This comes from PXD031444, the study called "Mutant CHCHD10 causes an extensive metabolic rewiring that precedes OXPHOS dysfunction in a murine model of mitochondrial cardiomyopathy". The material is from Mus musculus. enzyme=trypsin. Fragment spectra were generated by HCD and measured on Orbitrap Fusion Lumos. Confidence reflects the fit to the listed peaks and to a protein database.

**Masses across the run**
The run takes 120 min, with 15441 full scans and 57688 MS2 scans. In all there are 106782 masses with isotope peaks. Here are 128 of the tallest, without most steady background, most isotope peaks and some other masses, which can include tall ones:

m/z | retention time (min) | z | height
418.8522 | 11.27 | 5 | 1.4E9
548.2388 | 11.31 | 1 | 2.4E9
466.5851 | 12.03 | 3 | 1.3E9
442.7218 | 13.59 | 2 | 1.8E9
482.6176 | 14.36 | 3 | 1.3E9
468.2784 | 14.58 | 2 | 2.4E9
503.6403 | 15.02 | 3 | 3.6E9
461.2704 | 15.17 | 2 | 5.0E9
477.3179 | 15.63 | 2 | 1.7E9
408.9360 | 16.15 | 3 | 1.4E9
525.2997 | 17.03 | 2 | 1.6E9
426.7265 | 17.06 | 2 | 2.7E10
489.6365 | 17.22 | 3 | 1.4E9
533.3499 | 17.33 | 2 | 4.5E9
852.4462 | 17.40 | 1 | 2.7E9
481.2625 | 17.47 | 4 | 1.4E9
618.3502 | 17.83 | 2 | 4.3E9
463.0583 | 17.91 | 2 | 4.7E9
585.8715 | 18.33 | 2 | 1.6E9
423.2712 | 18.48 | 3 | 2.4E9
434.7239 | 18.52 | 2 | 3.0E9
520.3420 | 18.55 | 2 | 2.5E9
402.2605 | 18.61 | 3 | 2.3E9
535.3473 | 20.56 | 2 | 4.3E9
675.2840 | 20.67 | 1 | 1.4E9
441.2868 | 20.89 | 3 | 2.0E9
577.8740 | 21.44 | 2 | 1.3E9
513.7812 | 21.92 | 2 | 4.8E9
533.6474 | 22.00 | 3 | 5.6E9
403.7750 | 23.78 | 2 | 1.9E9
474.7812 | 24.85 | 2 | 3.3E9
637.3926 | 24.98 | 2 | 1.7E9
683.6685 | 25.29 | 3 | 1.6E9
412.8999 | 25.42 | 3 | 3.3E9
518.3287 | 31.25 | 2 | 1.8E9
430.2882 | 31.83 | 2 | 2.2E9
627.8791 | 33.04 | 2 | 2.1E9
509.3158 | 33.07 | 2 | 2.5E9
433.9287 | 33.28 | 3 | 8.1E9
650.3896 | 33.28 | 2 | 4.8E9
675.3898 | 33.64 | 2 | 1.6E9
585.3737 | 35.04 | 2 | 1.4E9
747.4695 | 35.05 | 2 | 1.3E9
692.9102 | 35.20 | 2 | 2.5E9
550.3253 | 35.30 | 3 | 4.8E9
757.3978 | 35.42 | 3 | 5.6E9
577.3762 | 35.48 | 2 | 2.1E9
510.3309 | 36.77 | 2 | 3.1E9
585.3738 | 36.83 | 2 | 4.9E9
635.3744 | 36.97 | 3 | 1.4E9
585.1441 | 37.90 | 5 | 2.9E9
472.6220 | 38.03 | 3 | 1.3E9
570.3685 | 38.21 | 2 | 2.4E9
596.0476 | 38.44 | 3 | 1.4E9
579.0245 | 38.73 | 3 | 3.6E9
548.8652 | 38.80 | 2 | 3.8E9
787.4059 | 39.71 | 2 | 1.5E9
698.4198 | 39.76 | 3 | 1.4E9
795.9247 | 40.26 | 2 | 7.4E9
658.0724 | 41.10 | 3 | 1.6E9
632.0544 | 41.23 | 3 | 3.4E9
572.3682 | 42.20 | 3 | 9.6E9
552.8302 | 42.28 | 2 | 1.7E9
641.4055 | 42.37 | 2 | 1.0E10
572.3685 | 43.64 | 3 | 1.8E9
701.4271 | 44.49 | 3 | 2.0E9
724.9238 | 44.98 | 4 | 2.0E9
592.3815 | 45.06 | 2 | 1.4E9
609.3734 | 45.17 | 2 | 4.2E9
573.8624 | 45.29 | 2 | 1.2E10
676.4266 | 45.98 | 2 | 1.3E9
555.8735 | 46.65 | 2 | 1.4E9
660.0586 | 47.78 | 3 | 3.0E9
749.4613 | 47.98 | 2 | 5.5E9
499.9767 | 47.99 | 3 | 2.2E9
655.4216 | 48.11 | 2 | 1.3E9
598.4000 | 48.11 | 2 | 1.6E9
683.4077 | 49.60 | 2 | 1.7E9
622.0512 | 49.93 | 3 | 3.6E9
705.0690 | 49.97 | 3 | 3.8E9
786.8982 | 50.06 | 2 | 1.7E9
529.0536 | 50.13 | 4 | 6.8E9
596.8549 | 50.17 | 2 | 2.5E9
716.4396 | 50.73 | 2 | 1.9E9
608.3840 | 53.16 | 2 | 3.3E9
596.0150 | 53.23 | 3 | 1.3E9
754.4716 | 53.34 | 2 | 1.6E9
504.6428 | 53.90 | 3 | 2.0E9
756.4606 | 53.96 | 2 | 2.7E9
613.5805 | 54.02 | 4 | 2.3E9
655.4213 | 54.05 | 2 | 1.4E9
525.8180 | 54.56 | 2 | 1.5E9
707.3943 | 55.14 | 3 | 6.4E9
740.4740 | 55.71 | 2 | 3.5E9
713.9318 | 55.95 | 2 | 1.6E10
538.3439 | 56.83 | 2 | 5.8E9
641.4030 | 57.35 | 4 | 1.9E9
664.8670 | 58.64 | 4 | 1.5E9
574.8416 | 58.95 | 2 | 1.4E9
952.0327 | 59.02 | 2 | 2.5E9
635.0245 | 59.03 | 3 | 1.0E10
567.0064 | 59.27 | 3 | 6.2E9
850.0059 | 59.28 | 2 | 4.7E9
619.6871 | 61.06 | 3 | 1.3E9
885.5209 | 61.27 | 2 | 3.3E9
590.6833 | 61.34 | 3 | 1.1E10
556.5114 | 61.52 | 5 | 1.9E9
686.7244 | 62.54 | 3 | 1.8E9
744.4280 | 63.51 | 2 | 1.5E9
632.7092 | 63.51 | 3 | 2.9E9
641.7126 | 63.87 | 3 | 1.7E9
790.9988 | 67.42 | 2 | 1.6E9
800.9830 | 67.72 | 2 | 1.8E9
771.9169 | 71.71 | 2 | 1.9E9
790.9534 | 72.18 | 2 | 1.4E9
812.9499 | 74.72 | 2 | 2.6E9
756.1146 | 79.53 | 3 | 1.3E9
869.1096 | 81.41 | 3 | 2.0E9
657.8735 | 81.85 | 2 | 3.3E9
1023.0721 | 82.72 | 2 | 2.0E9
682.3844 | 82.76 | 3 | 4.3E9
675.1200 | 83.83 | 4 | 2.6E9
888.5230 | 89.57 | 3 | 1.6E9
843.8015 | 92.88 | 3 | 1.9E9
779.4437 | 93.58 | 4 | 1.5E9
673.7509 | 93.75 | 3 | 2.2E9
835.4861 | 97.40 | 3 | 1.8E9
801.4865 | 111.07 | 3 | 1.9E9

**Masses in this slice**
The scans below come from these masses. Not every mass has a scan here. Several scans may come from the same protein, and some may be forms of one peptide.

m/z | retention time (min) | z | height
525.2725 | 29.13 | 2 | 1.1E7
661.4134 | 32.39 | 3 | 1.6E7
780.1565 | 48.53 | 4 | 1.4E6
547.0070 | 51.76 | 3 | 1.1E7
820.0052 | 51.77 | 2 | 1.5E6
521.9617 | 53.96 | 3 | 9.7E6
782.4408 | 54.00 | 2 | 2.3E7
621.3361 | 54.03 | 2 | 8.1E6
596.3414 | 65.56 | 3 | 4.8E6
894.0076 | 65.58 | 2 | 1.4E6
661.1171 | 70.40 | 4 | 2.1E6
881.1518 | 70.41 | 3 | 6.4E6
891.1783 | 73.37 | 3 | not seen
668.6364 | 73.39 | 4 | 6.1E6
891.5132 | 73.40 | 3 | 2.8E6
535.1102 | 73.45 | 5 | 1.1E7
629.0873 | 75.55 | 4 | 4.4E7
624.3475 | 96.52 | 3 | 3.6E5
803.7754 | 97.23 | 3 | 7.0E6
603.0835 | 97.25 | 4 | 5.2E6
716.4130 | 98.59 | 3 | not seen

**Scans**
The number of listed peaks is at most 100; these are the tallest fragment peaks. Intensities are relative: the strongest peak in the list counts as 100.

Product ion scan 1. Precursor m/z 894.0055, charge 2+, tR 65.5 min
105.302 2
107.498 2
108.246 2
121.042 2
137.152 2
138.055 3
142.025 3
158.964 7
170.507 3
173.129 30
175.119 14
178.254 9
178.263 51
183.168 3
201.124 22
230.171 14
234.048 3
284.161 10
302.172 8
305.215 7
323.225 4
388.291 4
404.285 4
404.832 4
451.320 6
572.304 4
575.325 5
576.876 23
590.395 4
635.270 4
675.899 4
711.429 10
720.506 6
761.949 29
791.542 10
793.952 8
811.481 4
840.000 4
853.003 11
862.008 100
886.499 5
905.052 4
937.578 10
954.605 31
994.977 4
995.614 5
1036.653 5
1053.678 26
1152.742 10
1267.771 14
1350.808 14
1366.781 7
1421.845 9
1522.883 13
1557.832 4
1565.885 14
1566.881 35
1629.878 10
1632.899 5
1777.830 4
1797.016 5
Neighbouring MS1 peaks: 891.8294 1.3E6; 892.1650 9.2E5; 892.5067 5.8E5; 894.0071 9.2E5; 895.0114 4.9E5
Annotation: y(1) 175.119, y(3) 720.506, y(4) 791.542, y(5) 954.605, y(6) 1053.678, y(7) 1152.742, y(7)^2 576.876, y(8) 1267.771, y(11)^2 793.952, b(2) 201.124, b(3) 302.172, b(6) 635.270, y(2)-17 590.395, y(5)-17 937.578, y(6)-17 1036.653, y(9)-64 1350.808, y(10)-64 1421.845, y(11)-64^2 761.949, b(3)-18 284.161, a(2) 173.129, precursor-64^2 862.008, intact tag 305.215
Call: TVTAM[Oxidation]DVVYALK[TMTpro]R [0.99]
From: Histone H4 (H4c1, P62806)

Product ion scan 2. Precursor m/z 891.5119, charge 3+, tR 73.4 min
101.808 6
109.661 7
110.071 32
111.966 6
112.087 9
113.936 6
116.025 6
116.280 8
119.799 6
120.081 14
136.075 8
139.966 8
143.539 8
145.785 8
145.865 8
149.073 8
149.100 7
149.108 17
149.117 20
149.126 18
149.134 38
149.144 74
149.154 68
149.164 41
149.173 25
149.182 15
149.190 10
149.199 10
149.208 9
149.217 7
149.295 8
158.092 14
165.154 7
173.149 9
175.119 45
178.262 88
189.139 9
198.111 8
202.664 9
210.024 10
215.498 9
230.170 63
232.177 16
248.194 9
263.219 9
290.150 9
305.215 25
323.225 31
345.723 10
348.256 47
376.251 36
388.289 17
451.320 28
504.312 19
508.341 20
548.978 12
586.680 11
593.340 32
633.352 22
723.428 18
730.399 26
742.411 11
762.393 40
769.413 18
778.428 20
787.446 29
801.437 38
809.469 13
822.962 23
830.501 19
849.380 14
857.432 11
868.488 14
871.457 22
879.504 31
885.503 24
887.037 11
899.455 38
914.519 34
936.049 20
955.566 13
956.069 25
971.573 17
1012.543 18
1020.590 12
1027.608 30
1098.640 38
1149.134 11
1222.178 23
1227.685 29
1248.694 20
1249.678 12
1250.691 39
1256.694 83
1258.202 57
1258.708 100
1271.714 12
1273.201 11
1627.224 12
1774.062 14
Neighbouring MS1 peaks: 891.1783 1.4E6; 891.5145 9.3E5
Annotation: y(1) 175.119, y(5) 593.340, y(6) 730.399, y(7) 801.437, y(8) 914.519, y(9) 1027.608, y(10) 1098.640, y(11) 1227.685, y(12)^2 830.501, y(13)^2 887.037, y(14)^2 955.566, b(1) 376.251, b(2) 504.312, b(3) 633.352, b(4) 762.393, b(5) 899.455, b(6) 1012.543, b(8)^2 787.446, b(9)^2 822.962, b(10)^2 879.504, b(11)^2 936.049, b(12)^2 971.573, y(1)-17 158.092, a(1) 348.256, a(5) 871.457, precursor-17^3 885.503, immonium H 110.071, immonium R-17 112.087, immonium F 120.081, intact tag 305.215, y(14)^2 iso1 956.069
Call: [TMTpro]-AQEEHIK[TMTpro]EALLAHSFLAR selected as M+1 [0.99]
From: Transmembrane protein 143 (Tmem143, Q8VD26)

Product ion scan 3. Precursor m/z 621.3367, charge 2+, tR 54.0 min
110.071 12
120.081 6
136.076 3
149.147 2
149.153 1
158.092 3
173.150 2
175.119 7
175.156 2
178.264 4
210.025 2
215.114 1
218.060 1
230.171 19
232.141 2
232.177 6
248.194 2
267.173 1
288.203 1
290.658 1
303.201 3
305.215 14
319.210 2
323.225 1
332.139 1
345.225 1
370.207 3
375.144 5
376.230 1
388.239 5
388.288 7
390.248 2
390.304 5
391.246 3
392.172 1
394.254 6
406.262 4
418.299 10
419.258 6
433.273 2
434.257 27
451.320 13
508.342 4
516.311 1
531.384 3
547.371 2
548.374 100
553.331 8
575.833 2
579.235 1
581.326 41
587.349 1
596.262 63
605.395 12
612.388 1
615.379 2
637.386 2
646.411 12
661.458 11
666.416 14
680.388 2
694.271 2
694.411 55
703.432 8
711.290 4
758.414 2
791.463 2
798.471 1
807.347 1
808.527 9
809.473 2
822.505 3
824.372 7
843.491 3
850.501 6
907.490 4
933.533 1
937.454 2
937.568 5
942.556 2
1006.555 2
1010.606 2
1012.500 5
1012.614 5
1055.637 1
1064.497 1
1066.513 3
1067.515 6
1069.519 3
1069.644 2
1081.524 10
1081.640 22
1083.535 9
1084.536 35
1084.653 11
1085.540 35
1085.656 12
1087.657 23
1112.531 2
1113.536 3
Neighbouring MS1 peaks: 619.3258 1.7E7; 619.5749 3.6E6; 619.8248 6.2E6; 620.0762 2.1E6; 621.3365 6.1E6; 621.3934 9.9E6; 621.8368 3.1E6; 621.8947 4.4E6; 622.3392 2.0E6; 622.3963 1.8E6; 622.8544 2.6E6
Annotation: y(1) 175.119, y(2) 232.141, y(3) 392.172, y(5) 596.262, y(6) 711.290, y(7) 824.372, b(1) 418.299, b(2) 531.384, b(3) 646.411, b(4) 703.432, b(5) 850.501, y(1)-17 158.092, y(2)-17 215.114, y(3)-17 375.144, y(5)-17 579.235, y(7)-17 807.347, a(1) 390.304, a(5) 822.505, immonium F 120.081, intact tag 305.215
Call: [TMTpro]-IIDGFC[Carbamidomethyl]GR [0.99]
From: COMM domain-containing protein 8 (Commd8, Q9CZG3)

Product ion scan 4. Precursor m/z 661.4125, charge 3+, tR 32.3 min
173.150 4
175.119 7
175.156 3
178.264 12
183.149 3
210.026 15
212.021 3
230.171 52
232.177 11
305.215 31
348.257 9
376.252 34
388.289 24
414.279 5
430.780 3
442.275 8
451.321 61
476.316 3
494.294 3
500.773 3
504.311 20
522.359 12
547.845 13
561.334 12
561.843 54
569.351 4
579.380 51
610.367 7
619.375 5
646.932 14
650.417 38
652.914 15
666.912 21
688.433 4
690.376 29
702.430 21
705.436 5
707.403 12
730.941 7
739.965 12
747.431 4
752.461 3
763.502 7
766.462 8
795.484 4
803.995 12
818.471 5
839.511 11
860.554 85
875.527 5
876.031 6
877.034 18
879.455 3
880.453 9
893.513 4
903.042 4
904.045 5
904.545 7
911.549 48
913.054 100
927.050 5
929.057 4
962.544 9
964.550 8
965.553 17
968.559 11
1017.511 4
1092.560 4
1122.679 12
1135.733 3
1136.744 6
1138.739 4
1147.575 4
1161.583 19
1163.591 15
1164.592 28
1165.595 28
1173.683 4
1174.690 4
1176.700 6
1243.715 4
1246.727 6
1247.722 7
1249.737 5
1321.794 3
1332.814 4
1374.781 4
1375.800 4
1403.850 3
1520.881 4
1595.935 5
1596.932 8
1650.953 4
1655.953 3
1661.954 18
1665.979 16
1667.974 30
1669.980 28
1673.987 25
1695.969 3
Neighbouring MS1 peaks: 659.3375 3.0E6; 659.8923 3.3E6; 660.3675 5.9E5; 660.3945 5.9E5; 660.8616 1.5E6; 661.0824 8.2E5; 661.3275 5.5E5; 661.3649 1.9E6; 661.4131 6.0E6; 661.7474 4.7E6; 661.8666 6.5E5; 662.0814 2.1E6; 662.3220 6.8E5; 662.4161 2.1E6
Annotation: y(1) 451.321, y(2) 522.359, y(3) 579.380, y(4) 650.417, y(5) 763.502, y(6) 860.554, y(6)^2 430.780, y(7)^2 646.932, y(9)^2 739.965, y(10)^2 803.995, b(1) 376.252, b(2) 504.311, b(3) 561.334, b(4) 690.376, b(5) 1122.679, b(5)^2 561.843, b(6)^2 610.367, b(7) 1332.814, b(7)^2 666.912, b(8) 1403.850, b(8)^2 702.430, b(9)^2 730.941, b(10)^2 766.462, y(10)-17^2 795.484, a(1) 348.257, a(2) 476.316, internal-GEK[TMTpro] 619.375, internal-QGEK[TMTpro] 747.431, intact tag 305.215
Call: [TMTpro]-AQGEK[TMTpro]PLAGAK[TMTpro] [0.99]
From: S-adenosylhomocysteine hydrolase-like protein 1 (Ahcyl1, Q80SW1) (or a close relative)

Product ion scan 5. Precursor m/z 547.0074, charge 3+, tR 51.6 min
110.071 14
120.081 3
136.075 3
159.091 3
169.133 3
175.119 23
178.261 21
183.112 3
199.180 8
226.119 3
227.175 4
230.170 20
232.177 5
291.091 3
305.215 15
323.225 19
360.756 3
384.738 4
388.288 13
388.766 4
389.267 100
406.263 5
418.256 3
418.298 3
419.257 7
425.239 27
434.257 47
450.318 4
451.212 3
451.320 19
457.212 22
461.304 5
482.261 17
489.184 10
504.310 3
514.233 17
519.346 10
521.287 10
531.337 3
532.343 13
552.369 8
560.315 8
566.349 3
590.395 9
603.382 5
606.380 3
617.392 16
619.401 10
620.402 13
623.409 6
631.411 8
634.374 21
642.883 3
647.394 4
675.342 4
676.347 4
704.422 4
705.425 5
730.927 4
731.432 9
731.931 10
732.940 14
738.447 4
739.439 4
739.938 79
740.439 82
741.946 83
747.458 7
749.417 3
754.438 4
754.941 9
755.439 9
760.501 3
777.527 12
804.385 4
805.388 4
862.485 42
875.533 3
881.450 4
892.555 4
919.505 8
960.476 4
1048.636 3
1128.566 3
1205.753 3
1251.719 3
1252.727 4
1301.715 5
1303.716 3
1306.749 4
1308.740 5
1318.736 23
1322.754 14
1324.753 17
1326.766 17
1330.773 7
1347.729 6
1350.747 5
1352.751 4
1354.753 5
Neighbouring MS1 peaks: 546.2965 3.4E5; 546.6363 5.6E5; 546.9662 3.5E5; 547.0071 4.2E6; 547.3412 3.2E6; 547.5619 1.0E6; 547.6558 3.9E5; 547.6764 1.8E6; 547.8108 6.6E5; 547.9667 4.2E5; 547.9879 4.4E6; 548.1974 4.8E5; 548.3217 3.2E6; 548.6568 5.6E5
Annotation: y(1) 175.119, y(3)^2 360.756, y(4) 777.527, y(4)^2 389.267, y(5) 892.555, y(8) 1205.753, y(8)^2 603.382, b(1) 434.257, b(2) 521.287, b(3) 634.374, b(4) 747.458, b(5) 862.485, b(6) 919.505, y(2)-17 590.395, y(4)-17 760.501, y(5)-17 875.533, a(1) 406.263, a(3) 606.380, intact tag 305.215
Call: [TMTpro]-ESILDGLK[TMTpro]R [0.95]
From: S-adenosylhomocysteine hydrolase-like protein 1 (Ahcyl1, Q80SW1) (or a close relative)

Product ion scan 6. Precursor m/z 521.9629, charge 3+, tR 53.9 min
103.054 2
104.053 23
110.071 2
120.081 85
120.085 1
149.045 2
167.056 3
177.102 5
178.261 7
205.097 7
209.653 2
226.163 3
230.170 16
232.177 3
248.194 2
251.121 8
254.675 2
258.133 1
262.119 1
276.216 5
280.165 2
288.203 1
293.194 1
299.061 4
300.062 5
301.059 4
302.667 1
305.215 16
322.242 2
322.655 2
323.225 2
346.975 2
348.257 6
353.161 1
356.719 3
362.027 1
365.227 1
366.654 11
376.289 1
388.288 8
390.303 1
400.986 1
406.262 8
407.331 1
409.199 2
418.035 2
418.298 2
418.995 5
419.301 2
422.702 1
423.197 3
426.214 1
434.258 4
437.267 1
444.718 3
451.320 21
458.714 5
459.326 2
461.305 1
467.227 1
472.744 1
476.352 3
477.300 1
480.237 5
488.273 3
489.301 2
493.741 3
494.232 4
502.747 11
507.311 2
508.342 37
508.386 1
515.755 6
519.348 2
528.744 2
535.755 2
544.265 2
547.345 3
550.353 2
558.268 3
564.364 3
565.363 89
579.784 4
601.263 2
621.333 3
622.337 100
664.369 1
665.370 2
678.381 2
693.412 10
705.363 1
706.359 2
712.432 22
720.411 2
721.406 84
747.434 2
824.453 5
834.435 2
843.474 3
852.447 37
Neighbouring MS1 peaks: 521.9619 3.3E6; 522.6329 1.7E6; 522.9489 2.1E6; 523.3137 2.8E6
Annotation: y(1) 451.320, y(1)^2 226.163, y(2) 508.342, y(2)^2 254.675, y(3) 565.363, y(4) 712.432, y(4)^2 356.719, y(5) 843.474, b(1) 406.262, b(2) 507.311, b(3) 622.337, b(4) 721.406, b(5) 852.447, b(2)-18 489.301, b(5)-18 834.435, a(4) 693.412, a(5) 824.453, internal-FG-28 177.102, internal-FG 205.097, internal-FGG 262.119, immonium M 104.053, immonium F 120.081, intact tag 305.215
Call: [TMTpro]-TTDVMFGGK[TMTpro] [0.99]
From: S-adenosylhomocysteine hydrolase-like protein 1 (Ahcyl1, Q80SW1)

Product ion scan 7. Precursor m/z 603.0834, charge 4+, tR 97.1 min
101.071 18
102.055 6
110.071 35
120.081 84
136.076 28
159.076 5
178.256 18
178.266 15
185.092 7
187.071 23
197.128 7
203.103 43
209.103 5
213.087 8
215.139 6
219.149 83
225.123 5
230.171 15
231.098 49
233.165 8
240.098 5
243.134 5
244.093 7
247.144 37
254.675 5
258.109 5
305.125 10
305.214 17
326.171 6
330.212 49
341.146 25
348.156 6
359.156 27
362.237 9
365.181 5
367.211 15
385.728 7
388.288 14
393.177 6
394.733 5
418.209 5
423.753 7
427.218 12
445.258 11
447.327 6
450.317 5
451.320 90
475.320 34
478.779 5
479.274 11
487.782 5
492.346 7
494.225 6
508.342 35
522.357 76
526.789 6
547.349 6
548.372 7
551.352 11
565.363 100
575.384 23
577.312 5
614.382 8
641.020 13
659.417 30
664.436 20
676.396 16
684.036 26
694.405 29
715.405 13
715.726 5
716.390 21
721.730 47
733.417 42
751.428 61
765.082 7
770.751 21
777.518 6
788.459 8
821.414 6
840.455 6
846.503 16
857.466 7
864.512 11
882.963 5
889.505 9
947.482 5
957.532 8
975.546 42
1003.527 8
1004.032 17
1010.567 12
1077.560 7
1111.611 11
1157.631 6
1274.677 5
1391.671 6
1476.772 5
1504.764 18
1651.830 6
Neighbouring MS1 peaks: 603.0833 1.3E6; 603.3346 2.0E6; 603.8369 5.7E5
Annotation: y(1) 451.320, y(2) 522.357, y(3) 659.417, y(3)^2 330.212, y(4) 788.459, y(4)^2 394.733, y(5) 889.505, y(5)^2 445.258, y(6)^2 526.789, y(7)^2 577.312, y(14)^3 641.020, y(15)^3 684.036, y(16)^3 721.730, y(17)^3 770.751, b(2) 247.144, b(10) 1157.631, y(4)-18^2 385.728, a(2) 219.149, immonium E 102.055, immonium H 110.071, immonium F 120.081, immonium Y 136.076, intact tag 305.214
Call: VFLENVIRDAVTYTEHAK[TMTpro] [0.99]
From: Histone H4 (H4c1, P62806)

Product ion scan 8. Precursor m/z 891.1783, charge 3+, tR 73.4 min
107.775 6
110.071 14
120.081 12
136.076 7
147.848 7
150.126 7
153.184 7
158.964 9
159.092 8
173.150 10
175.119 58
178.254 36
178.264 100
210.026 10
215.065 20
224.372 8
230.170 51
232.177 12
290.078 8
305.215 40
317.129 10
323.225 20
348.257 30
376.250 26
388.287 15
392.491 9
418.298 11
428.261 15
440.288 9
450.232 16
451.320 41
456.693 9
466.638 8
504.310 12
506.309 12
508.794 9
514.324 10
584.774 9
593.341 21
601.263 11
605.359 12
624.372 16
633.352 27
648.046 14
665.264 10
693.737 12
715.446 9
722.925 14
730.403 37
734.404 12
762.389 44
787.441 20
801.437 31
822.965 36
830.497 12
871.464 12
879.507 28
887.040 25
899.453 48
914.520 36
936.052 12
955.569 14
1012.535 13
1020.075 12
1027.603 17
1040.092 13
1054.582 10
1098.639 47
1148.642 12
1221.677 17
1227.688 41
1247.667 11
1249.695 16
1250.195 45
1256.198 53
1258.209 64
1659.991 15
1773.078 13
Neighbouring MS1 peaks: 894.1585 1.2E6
Annotation: y(1) 175.119, y(4) 506.309, y(5) 593.341, y(6) 730.403, y(7) 801.437, y(8) 914.520, y(9) 1027.603, y(10) 1098.639, y(11) 1227.688, y(12) 1659.991, y(12)^2 830.497, y(13) 1773.078, y(13)^2 887.040, y(14)^2 955.569, y(17)^2 1148.642, b(1) 376.250, b(2) 504.310, b(3) 633.352, b(4) 762.389, b(5) 899.453, b(5)^2 450.232, b(6) 1012.535, b(7)^2 722.925, b(8)^2 787.441, b(9)^2 822.965, b(10)^2 879.507, b(11)^2 936.052, b(13)^2 1040.092, a(1) 348.257, a(3) 605.359, a(4) 734.404, a(5) 871.464, immonium H 110.071, immonium F 120.081, intact tag 305.215
Call: [TMTpro]-AQEEHIK[TMTpro]EALLAHSFLAR [0.99]
From: Transmembrane protein 143 (Tmem143, Q8VD26)

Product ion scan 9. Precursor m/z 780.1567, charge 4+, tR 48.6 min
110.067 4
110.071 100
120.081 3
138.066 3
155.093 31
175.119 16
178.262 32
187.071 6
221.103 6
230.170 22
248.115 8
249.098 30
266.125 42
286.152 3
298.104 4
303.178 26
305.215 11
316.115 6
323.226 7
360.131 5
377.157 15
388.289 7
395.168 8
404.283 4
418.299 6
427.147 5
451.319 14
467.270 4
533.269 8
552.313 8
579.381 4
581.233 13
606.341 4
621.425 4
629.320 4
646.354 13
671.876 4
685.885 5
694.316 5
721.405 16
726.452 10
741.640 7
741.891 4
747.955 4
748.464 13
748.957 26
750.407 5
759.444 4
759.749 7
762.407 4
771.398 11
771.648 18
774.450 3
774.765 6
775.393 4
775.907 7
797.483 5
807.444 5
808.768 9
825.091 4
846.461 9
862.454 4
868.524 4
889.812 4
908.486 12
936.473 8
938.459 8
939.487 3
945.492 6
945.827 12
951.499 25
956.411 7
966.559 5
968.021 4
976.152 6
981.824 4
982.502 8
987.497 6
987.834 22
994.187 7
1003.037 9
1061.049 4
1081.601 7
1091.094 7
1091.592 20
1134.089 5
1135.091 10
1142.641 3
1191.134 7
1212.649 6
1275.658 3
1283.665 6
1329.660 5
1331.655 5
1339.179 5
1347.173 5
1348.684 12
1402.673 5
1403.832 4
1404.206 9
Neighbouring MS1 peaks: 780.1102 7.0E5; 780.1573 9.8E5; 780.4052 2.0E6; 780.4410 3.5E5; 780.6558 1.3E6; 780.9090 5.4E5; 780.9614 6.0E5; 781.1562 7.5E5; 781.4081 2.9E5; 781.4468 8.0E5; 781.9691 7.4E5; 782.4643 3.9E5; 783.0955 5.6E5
Annotation: y(1) 175.119, y(2) 303.178, y(4) 533.269, y(5) 646.354, y(6) 775.393, y(7) 938.459, y(8)^2 685.885, y(9)^2 750.407, y(10)^2 966.559, y(12)^2 1081.601, y(12)^3 721.405, y(13)^3 759.749, y(14)^2 1212.649, y(14)^3 808.768, y(15)^3 846.461, y(17)^3 908.486, y(18)^3 951.499, y(19)^3 994.187, b(2) 266.125, b(3) 395.168, b(5) 581.233, b(6) 694.316, b(8) 956.411, b(16)^3 862.454, y(2)-17 286.152, y(5)-17 629.320, y(9)-17^2 741.891, b(2)-18 248.115, b(2)-17 249.098, b(3)-18 377.157, internal-EG 187.071, internal-EGE-18 298.104, internal-EGE 316.115, immonium H 110.071, immonium F 120.081, intact tag 305.215
Call: HQEGEIFDTEK[TMTpro]EK[TMTpro]YEITEQR [0.99]
From: Large ribosomal subunit protein eL6 (Rpl6, P47911)

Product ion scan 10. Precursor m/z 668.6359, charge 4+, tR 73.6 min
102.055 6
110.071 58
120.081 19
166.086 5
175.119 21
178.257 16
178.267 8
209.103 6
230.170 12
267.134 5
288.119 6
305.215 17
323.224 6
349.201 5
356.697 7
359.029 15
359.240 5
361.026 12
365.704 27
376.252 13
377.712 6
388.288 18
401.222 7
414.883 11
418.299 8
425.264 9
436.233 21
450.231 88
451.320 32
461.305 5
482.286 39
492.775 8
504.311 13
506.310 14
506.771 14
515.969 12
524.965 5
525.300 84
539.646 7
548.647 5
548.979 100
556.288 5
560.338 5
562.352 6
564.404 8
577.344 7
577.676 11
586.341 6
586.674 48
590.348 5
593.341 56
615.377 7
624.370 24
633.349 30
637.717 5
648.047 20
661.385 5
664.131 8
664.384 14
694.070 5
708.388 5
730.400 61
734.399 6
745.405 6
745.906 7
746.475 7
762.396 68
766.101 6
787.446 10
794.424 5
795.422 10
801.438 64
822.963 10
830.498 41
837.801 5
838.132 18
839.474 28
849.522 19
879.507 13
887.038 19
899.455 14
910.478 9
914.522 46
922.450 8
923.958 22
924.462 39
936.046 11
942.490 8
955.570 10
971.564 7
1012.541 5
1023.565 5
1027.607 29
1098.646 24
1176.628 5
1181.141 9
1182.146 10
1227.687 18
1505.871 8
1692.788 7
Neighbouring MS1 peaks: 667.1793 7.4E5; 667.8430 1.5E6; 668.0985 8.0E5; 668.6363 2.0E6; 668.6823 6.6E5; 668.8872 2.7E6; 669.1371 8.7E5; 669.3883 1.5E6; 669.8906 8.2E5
Same neutral mass as scan 8, in a different charge state and at about the same time. Shared peaks include that scan's y(7), y(8), y(9), y(10), y(11), y(12)^2, y(13)^2 and y(14)^2.
Annotation: y(1) 175.119, y(3) 359.240, y(4) 506.310, y(5) 593.341, y(6) 730.400, y(6)^2 365.704, y(7) 801.438, y(7)^2 401.222, y(8) 914.522, y(9) 1027.607, y(10) 1098.646, y(11) 1227.687, y(12)^2 830.498, y(13)^2 887.038, y(14)^2 955.570, y(17)^3 766.101, b(1) 376.252, b(2) 504.311, b(3) 633.349, b(4) 762.396, b(5) 899.455, b(5)^2 450.231, b(6) 1012.541, b(6)^2 506.771, b(7)^3 482.286, b(8)^2 787.446, b(8)^3 525.300, b(9)^2 822.963, b(9)^3 548.979, b(10)^2 879.507, b(10)^3 586.674, b(11)^2 936.046, b(11)^3 624.370, b(12)^2 971.564, b(12)^3 648.047, y(6)-18^2 356.697, a(4) 734.399, precursor-18^4 664.131, precursor-17^4 664.384, internal-AH 209.103, internal-K[TMTpro]E 562.352, internal-IK[TMTpro]EA 746.475, immonium E 102.055, immonium H 110.071, immonium F 120.081, intact tag 305.215
Call: [TMTpro]-AQEEHIK[TMTpro]EALLAHSFLAR [0.99]
From: Transmembrane protein 143 (Tmem143, Q8VD26)

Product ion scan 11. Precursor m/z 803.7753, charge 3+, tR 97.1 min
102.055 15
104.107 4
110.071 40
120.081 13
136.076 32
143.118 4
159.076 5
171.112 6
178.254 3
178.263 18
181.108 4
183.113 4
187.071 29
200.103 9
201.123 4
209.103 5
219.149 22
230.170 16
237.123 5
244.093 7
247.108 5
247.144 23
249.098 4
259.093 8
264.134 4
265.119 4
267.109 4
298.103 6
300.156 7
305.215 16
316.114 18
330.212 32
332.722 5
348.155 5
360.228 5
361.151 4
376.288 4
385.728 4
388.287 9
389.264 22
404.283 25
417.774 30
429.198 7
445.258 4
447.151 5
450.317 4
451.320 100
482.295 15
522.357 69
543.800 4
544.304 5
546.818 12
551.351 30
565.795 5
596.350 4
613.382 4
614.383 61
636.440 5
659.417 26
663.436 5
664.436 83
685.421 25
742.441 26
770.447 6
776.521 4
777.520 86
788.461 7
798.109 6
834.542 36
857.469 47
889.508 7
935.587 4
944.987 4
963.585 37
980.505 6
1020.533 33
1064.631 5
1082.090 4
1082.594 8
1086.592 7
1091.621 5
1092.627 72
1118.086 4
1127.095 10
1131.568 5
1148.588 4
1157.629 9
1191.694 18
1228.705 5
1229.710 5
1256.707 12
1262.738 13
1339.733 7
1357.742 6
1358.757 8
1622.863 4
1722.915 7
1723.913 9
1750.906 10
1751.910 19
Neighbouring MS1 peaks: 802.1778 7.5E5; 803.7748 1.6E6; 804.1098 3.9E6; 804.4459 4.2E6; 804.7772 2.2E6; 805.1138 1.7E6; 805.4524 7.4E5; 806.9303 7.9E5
Same neutral mass as scan 7, in a different charge state and at about the same time. The peaks in common include that scan's b(10), y(1), y(2), y(3), y(3)^2, y(4), y(5) and y(5)^2.
Annotation: y(1) 451.320, y(2) 522.357, y(3) 659.417, y(3)^2 330.212, y(4) 788.461, y(5) 889.508, y(5)^2 445.258, y(16)^2 1082.090, b(2) 247.144, b(3) 360.228, b(9) 1086.592, b(9)^2 543.800, b(10) 1157.629, b(11) 1256.707, b(12) 1357.742, b(15) 1750.906, y(4)-18 770.447, y(4)-18^2 385.728, b(12)-18 1339.733, a(2) 219.149, a(11) 1228.705, a(15) 1722.915, immonium E 102.055, immonium H 110.071, immonium F 120.081, immonium Y 136.076, intact tag 305.215, b(9)^2 iso1 544.304, y(16)^2 iso1 1082.594, a(11) iso1 1229.710, b(12) iso1 1358.757, a(15) iso1 1723.913, b(15) iso1 1751.910
Call: VFLENVIRDAVTYTEHAK[TMTpro] [0.99]
From: Histone H4 (H4c1, P62806)

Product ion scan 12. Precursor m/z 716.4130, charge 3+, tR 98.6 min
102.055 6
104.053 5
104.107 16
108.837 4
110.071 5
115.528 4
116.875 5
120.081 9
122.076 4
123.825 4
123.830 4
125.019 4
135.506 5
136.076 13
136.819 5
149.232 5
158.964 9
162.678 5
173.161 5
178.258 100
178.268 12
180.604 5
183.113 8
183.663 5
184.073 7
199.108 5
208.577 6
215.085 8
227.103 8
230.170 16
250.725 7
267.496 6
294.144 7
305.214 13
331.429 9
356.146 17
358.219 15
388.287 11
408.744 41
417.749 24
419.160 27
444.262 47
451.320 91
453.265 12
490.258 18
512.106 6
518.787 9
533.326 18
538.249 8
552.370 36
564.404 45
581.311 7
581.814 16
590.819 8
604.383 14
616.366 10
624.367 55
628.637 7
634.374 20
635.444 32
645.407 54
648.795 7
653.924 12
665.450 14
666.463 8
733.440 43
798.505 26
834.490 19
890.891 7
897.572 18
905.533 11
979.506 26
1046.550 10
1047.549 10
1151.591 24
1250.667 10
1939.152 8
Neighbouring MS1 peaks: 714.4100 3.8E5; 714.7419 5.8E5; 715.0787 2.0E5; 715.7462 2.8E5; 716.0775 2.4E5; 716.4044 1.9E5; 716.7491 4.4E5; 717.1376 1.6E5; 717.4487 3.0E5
Annotation: y(1) 451.320, y(2) 564.404, y(3) 635.444, y(4) 798.505, y(5) 897.572, b(1) 533.326, b(2) 634.374, b(3) 733.440, b(4) 834.490, b(4)^2 417.749, b(5) 905.533, b(5)^2 453.265, b(6)^2 518.787, b(7) 1151.591, b(8) 1250.667, b(2)-18 616.366, b(3)-18^2 358.219, b(4)-18^2 408.744, b(5)-18^2 444.262, internal-TAMD 419.160, immonium M 104.053, immonium Y 136.076, intact tag 305.214
Call: [TMTpro]-K[Succinyl]TVTAMDVVYALK[TMTpro] [0.90]
From: Histone H4 (H4c1, P62806)

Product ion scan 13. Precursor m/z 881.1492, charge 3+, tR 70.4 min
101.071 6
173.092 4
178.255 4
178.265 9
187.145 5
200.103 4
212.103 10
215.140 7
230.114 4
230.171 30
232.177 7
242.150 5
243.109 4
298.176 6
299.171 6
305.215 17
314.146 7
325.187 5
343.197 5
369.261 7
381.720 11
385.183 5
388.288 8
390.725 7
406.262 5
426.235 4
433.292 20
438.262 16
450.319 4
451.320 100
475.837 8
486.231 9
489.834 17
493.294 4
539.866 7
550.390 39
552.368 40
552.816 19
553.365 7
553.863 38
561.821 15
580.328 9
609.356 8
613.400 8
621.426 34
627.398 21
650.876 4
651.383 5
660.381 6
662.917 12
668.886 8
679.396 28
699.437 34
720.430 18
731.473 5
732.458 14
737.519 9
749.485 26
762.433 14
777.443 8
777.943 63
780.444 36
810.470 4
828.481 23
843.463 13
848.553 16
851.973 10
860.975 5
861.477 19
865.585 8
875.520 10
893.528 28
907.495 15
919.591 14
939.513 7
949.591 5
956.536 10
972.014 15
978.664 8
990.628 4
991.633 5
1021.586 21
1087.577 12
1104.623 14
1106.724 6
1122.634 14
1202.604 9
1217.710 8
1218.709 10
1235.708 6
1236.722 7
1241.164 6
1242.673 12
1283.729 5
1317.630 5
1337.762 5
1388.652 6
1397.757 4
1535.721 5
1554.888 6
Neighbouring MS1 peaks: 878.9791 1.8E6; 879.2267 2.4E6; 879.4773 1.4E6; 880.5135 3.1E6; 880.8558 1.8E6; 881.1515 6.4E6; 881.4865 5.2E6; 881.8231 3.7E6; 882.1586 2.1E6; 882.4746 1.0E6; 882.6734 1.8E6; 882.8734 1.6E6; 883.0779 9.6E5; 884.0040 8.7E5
Annotation: y(1) 451.320, y(2) 552.368, y(3) 699.437, y(4) 828.481, y(5) 956.536, y(6) 1087.577, y(7) 1202.604, y(8) 1317.630, b(1) 737.519, b(1)^2 369.261, b(2) 865.585, b(2)^2 433.292, b(3) 978.664, b(3)^2 489.834, b(4) 1106.724, b(4)^2 553.863, b(5)^2 627.398, b(6)^2 662.917, b(7)^2 720.430, b(8) 1554.888, b(8)^2 777.943, b(9)^2 843.463, b(10)^2 907.495, b(11)^2 972.014, y(4)-18 810.470, y(5)-17 939.513, b(2)-17 848.553, internal-QI 242.150, immonium Q 101.071, intact tag 305.215
Call: [TMTpro]-K[TMTpro]QIQFADDMQEFTK[TMTpro] [0.90]
From: S-adenosylhomocysteine hydrolase-like protein 1 (Ahcyl1, Q80SW1)
Apparently also in the isolation window: [TMTpro]-TSSVTLQTITAQNAAVQAVK[TMTpro] (3+, m/z 880.52): b(2) 493.294, y(2) 550.390, b(3) 580.328, y(3) 621.426, b(4) 679.396, y(4) 749.485, b(5) 780.444, b(6) 893.528, y(6) 919.591, y(7) 990.628, b(7) 1021.586, b(8) 1122.634

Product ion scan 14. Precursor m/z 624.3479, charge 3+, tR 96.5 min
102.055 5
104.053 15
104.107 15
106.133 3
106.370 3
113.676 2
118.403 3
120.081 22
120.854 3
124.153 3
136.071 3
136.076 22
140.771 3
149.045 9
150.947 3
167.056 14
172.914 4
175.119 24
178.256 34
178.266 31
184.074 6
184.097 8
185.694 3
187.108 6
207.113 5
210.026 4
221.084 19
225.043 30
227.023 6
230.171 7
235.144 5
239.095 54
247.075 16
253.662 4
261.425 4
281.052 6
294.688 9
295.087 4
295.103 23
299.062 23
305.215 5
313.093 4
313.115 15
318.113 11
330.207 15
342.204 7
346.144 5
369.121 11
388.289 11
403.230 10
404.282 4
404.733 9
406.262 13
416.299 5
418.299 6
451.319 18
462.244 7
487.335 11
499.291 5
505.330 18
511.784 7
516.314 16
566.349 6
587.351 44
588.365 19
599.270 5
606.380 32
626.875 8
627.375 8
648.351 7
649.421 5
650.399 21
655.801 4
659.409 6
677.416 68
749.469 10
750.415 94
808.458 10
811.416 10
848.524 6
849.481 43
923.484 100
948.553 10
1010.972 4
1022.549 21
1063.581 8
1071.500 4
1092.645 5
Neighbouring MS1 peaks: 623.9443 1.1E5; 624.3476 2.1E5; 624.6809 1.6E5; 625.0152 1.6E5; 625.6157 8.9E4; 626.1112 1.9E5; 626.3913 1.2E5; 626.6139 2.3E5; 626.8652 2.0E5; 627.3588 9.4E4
Annotation: y(1) 175.119, y(2) 403.230, y(3) 516.314, y(4) 587.351, y(5) 750.415, y(6) 849.481, y(7) 948.553, y(8) 1063.581, b(1) 406.262, b(2) 505.330, b(3) 606.380, b(4) 677.416, b(5) 808.458, b(6) 923.484, b(7) 1022.549, y(3)-17 499.291, b(3)-18 588.365, b(4)-18 659.409, a(4) 649.421, internal-MD 247.075, internal-AMD 318.113, internal-LK[Succinyl] 342.204, internal-MDV 346.144, immonium M 104.053, immonium Y 136.076, intact tag 305.215
Call: [TMTpro]-TVTAMDVVYALK[Succinyl]R [0.90]
From: Histone H4 (H4c1, P62806)

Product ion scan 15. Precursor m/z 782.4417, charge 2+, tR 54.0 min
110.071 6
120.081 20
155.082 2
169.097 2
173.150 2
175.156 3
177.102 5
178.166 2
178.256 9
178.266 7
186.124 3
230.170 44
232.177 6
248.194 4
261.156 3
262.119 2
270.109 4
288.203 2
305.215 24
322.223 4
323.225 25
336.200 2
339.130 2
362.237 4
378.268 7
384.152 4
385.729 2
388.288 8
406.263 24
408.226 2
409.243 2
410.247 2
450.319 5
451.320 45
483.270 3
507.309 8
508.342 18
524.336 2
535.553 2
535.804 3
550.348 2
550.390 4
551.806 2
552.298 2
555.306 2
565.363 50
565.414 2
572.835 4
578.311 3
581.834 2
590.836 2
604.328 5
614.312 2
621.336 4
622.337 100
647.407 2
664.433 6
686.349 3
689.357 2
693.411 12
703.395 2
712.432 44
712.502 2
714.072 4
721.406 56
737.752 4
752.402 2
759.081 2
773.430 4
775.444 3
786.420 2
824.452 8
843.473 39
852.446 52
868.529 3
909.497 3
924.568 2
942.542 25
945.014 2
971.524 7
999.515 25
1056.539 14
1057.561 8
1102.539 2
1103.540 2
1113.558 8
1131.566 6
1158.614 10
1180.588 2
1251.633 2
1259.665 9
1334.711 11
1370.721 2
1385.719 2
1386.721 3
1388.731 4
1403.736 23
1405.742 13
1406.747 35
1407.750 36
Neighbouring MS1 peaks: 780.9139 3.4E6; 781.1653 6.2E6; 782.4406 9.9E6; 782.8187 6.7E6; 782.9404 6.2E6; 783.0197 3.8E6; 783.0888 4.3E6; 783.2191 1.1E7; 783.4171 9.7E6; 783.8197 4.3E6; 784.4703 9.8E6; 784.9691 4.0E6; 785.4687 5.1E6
Same neutral mass as scan 6, at another charge and at about the same time. Recurring here: scan 6's b(3), b(4), b(5), y(1), y(2), y(3), y(4) and y(5).
Annotation: y(1) 451.320, y(2) 508.342, y(3) 565.363, y(4) 712.432, y(5) 843.473, y(6) 942.542, y(7) 1057.561, y(8) 1158.614, b(1) 406.263, b(2) 507.309, b(3) 622.337, b(4) 721.406, b(5) 852.446, b(6) 999.515, b(7) 1056.539, b(8) 1113.558, b(3)-18 604.328, b(4)-18 703.395, a(1) 378.268, a(4) 693.411, a(5) 824.452, a(6) 971.524, precursor-18^2 773.430, internal-FGG 262.119, immonium F 120.081, intact tag 305.215
Call: [TMTpro]-TTDVMFGGK[TMTpro] [0.99]
From: S-adenosylhomocysteine hydrolase-like protein 1 (Ahcyl1, Q80SW1)

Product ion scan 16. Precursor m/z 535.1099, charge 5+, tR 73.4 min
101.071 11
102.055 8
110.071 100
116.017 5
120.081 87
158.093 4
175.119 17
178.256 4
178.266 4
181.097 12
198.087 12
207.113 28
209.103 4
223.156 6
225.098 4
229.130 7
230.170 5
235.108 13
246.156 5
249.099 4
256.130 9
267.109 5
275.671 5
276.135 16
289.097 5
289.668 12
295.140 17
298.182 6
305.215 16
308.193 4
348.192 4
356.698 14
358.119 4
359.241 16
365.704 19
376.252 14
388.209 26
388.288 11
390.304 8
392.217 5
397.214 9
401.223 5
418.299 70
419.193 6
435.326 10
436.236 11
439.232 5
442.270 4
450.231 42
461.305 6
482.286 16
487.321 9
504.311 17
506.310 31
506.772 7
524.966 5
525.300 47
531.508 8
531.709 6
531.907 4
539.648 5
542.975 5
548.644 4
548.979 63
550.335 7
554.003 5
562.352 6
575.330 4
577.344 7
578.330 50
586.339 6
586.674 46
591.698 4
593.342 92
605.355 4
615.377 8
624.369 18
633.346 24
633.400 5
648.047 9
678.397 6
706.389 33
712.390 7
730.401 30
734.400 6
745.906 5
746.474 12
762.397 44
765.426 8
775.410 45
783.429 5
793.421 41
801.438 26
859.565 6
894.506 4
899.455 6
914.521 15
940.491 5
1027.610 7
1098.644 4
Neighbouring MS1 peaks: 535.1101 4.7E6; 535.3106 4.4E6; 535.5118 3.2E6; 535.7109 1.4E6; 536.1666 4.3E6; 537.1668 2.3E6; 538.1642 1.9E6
The same neutral mass as scan 8, in a different charge state and at about the same time. The peaks in common include scan 8's y(1), y(4), y(5), y(6), y(7), y(8), y(9) and y(10).
Annotation: y(1) 175.119, y(2) 246.156, y(3) 359.241, y(4) 506.310, y(5) 593.342, y(6) 730.401, y(6)^2 365.704, y(7) 801.438, y(7)^2 401.223, y(8) 914.521, y(9) 1027.610, y(10) 1098.644, y(12)^3 554.003, y(13)^3 591.698, b(1) 376.252, b(2) 504.311, b(4) 762.397, b(5) 899.455, b(5)^2 450.231, b(6)^2 506.772, b(7)^3 482.286, b(8)^3 525.300, b(9)^3 548.979, b(10)^3 586.674, b(11)^3 624.369, b(12)^3 648.047, y(1)-17 158.093, y(2)-17 229.130, y(5)-18 575.330, y(6)-18 712.390, y(6)-18^2 356.698, y(7)-18 783.429, y(7)-18^2 392.217, a(3) 605.355, a(4) 734.400, precursor-18^5 531.508, precursor-17^5 531.709, internal-SF-28 207.113, internal-AH 209.103, internal-HS 225.098, internal-SF 235.108, internal-EH-18 249.099, internal-EH 267.109, internal-SFL 348.192, internal-K[TMTpro]E 562.352, internal-IK[TMTpro]EA 746.474, immonium Q 101.071, immonium E 102.055, immonium H 110.071, immonium F 120.081, intact tag 305.215, precursor-17^5 iso1 531.907
Call: [TMTpro]-AQEEHIK[TMTpro]EALLAHSFLAR [0.99]
From: Transmembrane protein 143 (Tmem143, Q8VD26)

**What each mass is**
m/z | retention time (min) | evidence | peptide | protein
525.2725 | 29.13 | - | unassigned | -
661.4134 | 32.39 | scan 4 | [TMTpro]-AQGEK[TMTpro]PLAGAK[TMTpro] | Ahcyl1 (or a close relative)
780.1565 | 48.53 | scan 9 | HQEGEIFDTEK[TMTpro]EK[TMTpro]YEITEQR | Rpl6
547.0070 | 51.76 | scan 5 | [TMTpro]-ESILDGLK[TMTpro]R | Ahcyl1 (or a close relative)
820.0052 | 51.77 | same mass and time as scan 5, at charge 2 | [TMTpro]-ESILDGLK[TMTpro]R | Ahcyl1 (or a close relative)
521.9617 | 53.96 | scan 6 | [TMTpro]-TTDVMFGGK[TMTpro] | Ahcyl1
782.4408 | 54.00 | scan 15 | [TMTpro]-TTDVMFGGK[TMTpro] | Ahcyl1
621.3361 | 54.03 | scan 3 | [TMTpro]-IIDGFC[Carbamidomethyl]GR | Commd8
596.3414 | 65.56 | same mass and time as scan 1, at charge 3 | TVTAM[Oxidation]DVVYALK[TMTpro]R | H4c1
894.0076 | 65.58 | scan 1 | TVTAM[Oxidation]DVVYALK[TMTpro]R | H4c1
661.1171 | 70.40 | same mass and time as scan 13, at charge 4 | [TMTpro]-K[TMTpro]QIQFADDMQEFTK[TMTpro] | Ahcyl1
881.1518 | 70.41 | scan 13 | [TMTpro]-K[TMTpro]QIQFADDMQEFTK[TMTpro] | Ahcyl1
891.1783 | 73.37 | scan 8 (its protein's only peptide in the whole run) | [TMTpro]-AQEEHIK[TMTpro]EALLAHSFLAR | Tmem143 (rests on one peptide)
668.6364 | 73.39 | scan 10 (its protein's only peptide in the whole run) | [TMTpro]-AQEEHIK[TMTpro]EALLAHSFLAR | Tmem143 (rests on one peptide)
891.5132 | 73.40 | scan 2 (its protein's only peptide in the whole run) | [TMTpro]-AQEEHIK[TMTpro]EALLAHSFLAR selected as M+1 | Tmem143 (rests on one peptide)
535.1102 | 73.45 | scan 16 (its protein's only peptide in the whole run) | [TMTpro]-AQEEHIK[TMTpro]EALLAHSFLAR | Tmem143 (rests on one peptide)
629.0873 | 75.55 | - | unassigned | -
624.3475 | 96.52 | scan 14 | [TMTpro]-TVTAMDVVYALK[Succinyl]R | H4c1
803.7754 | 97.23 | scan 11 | VFLENVIRDAVTYTEHAK[TMTpro] | H4c1
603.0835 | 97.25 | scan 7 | VFLENVIRDAVTYTEHAK[TMTpro] | H4c1
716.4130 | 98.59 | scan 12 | [TMTpro]-K[Succinyl]TVTAMDVVYALK[TMTpro] | H4c1

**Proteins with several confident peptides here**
- Scans 1, 7, 11, 12 and 14: 3 peptides of Histone H4 (H4c1, P62806). These scans cover residues 61-78 and 80-93 of its 103 residues.
- Scans 4, 5, 6, 13 and 15: 4 peptides of S-adenosylhomocysteine hydrolase-like protein 1 (Ahcyl1, Q80SW1). These scans cover residues 40-53, 137-147 and 295-312 of its 530 residues. 2 of the peptides could also come from a close relative.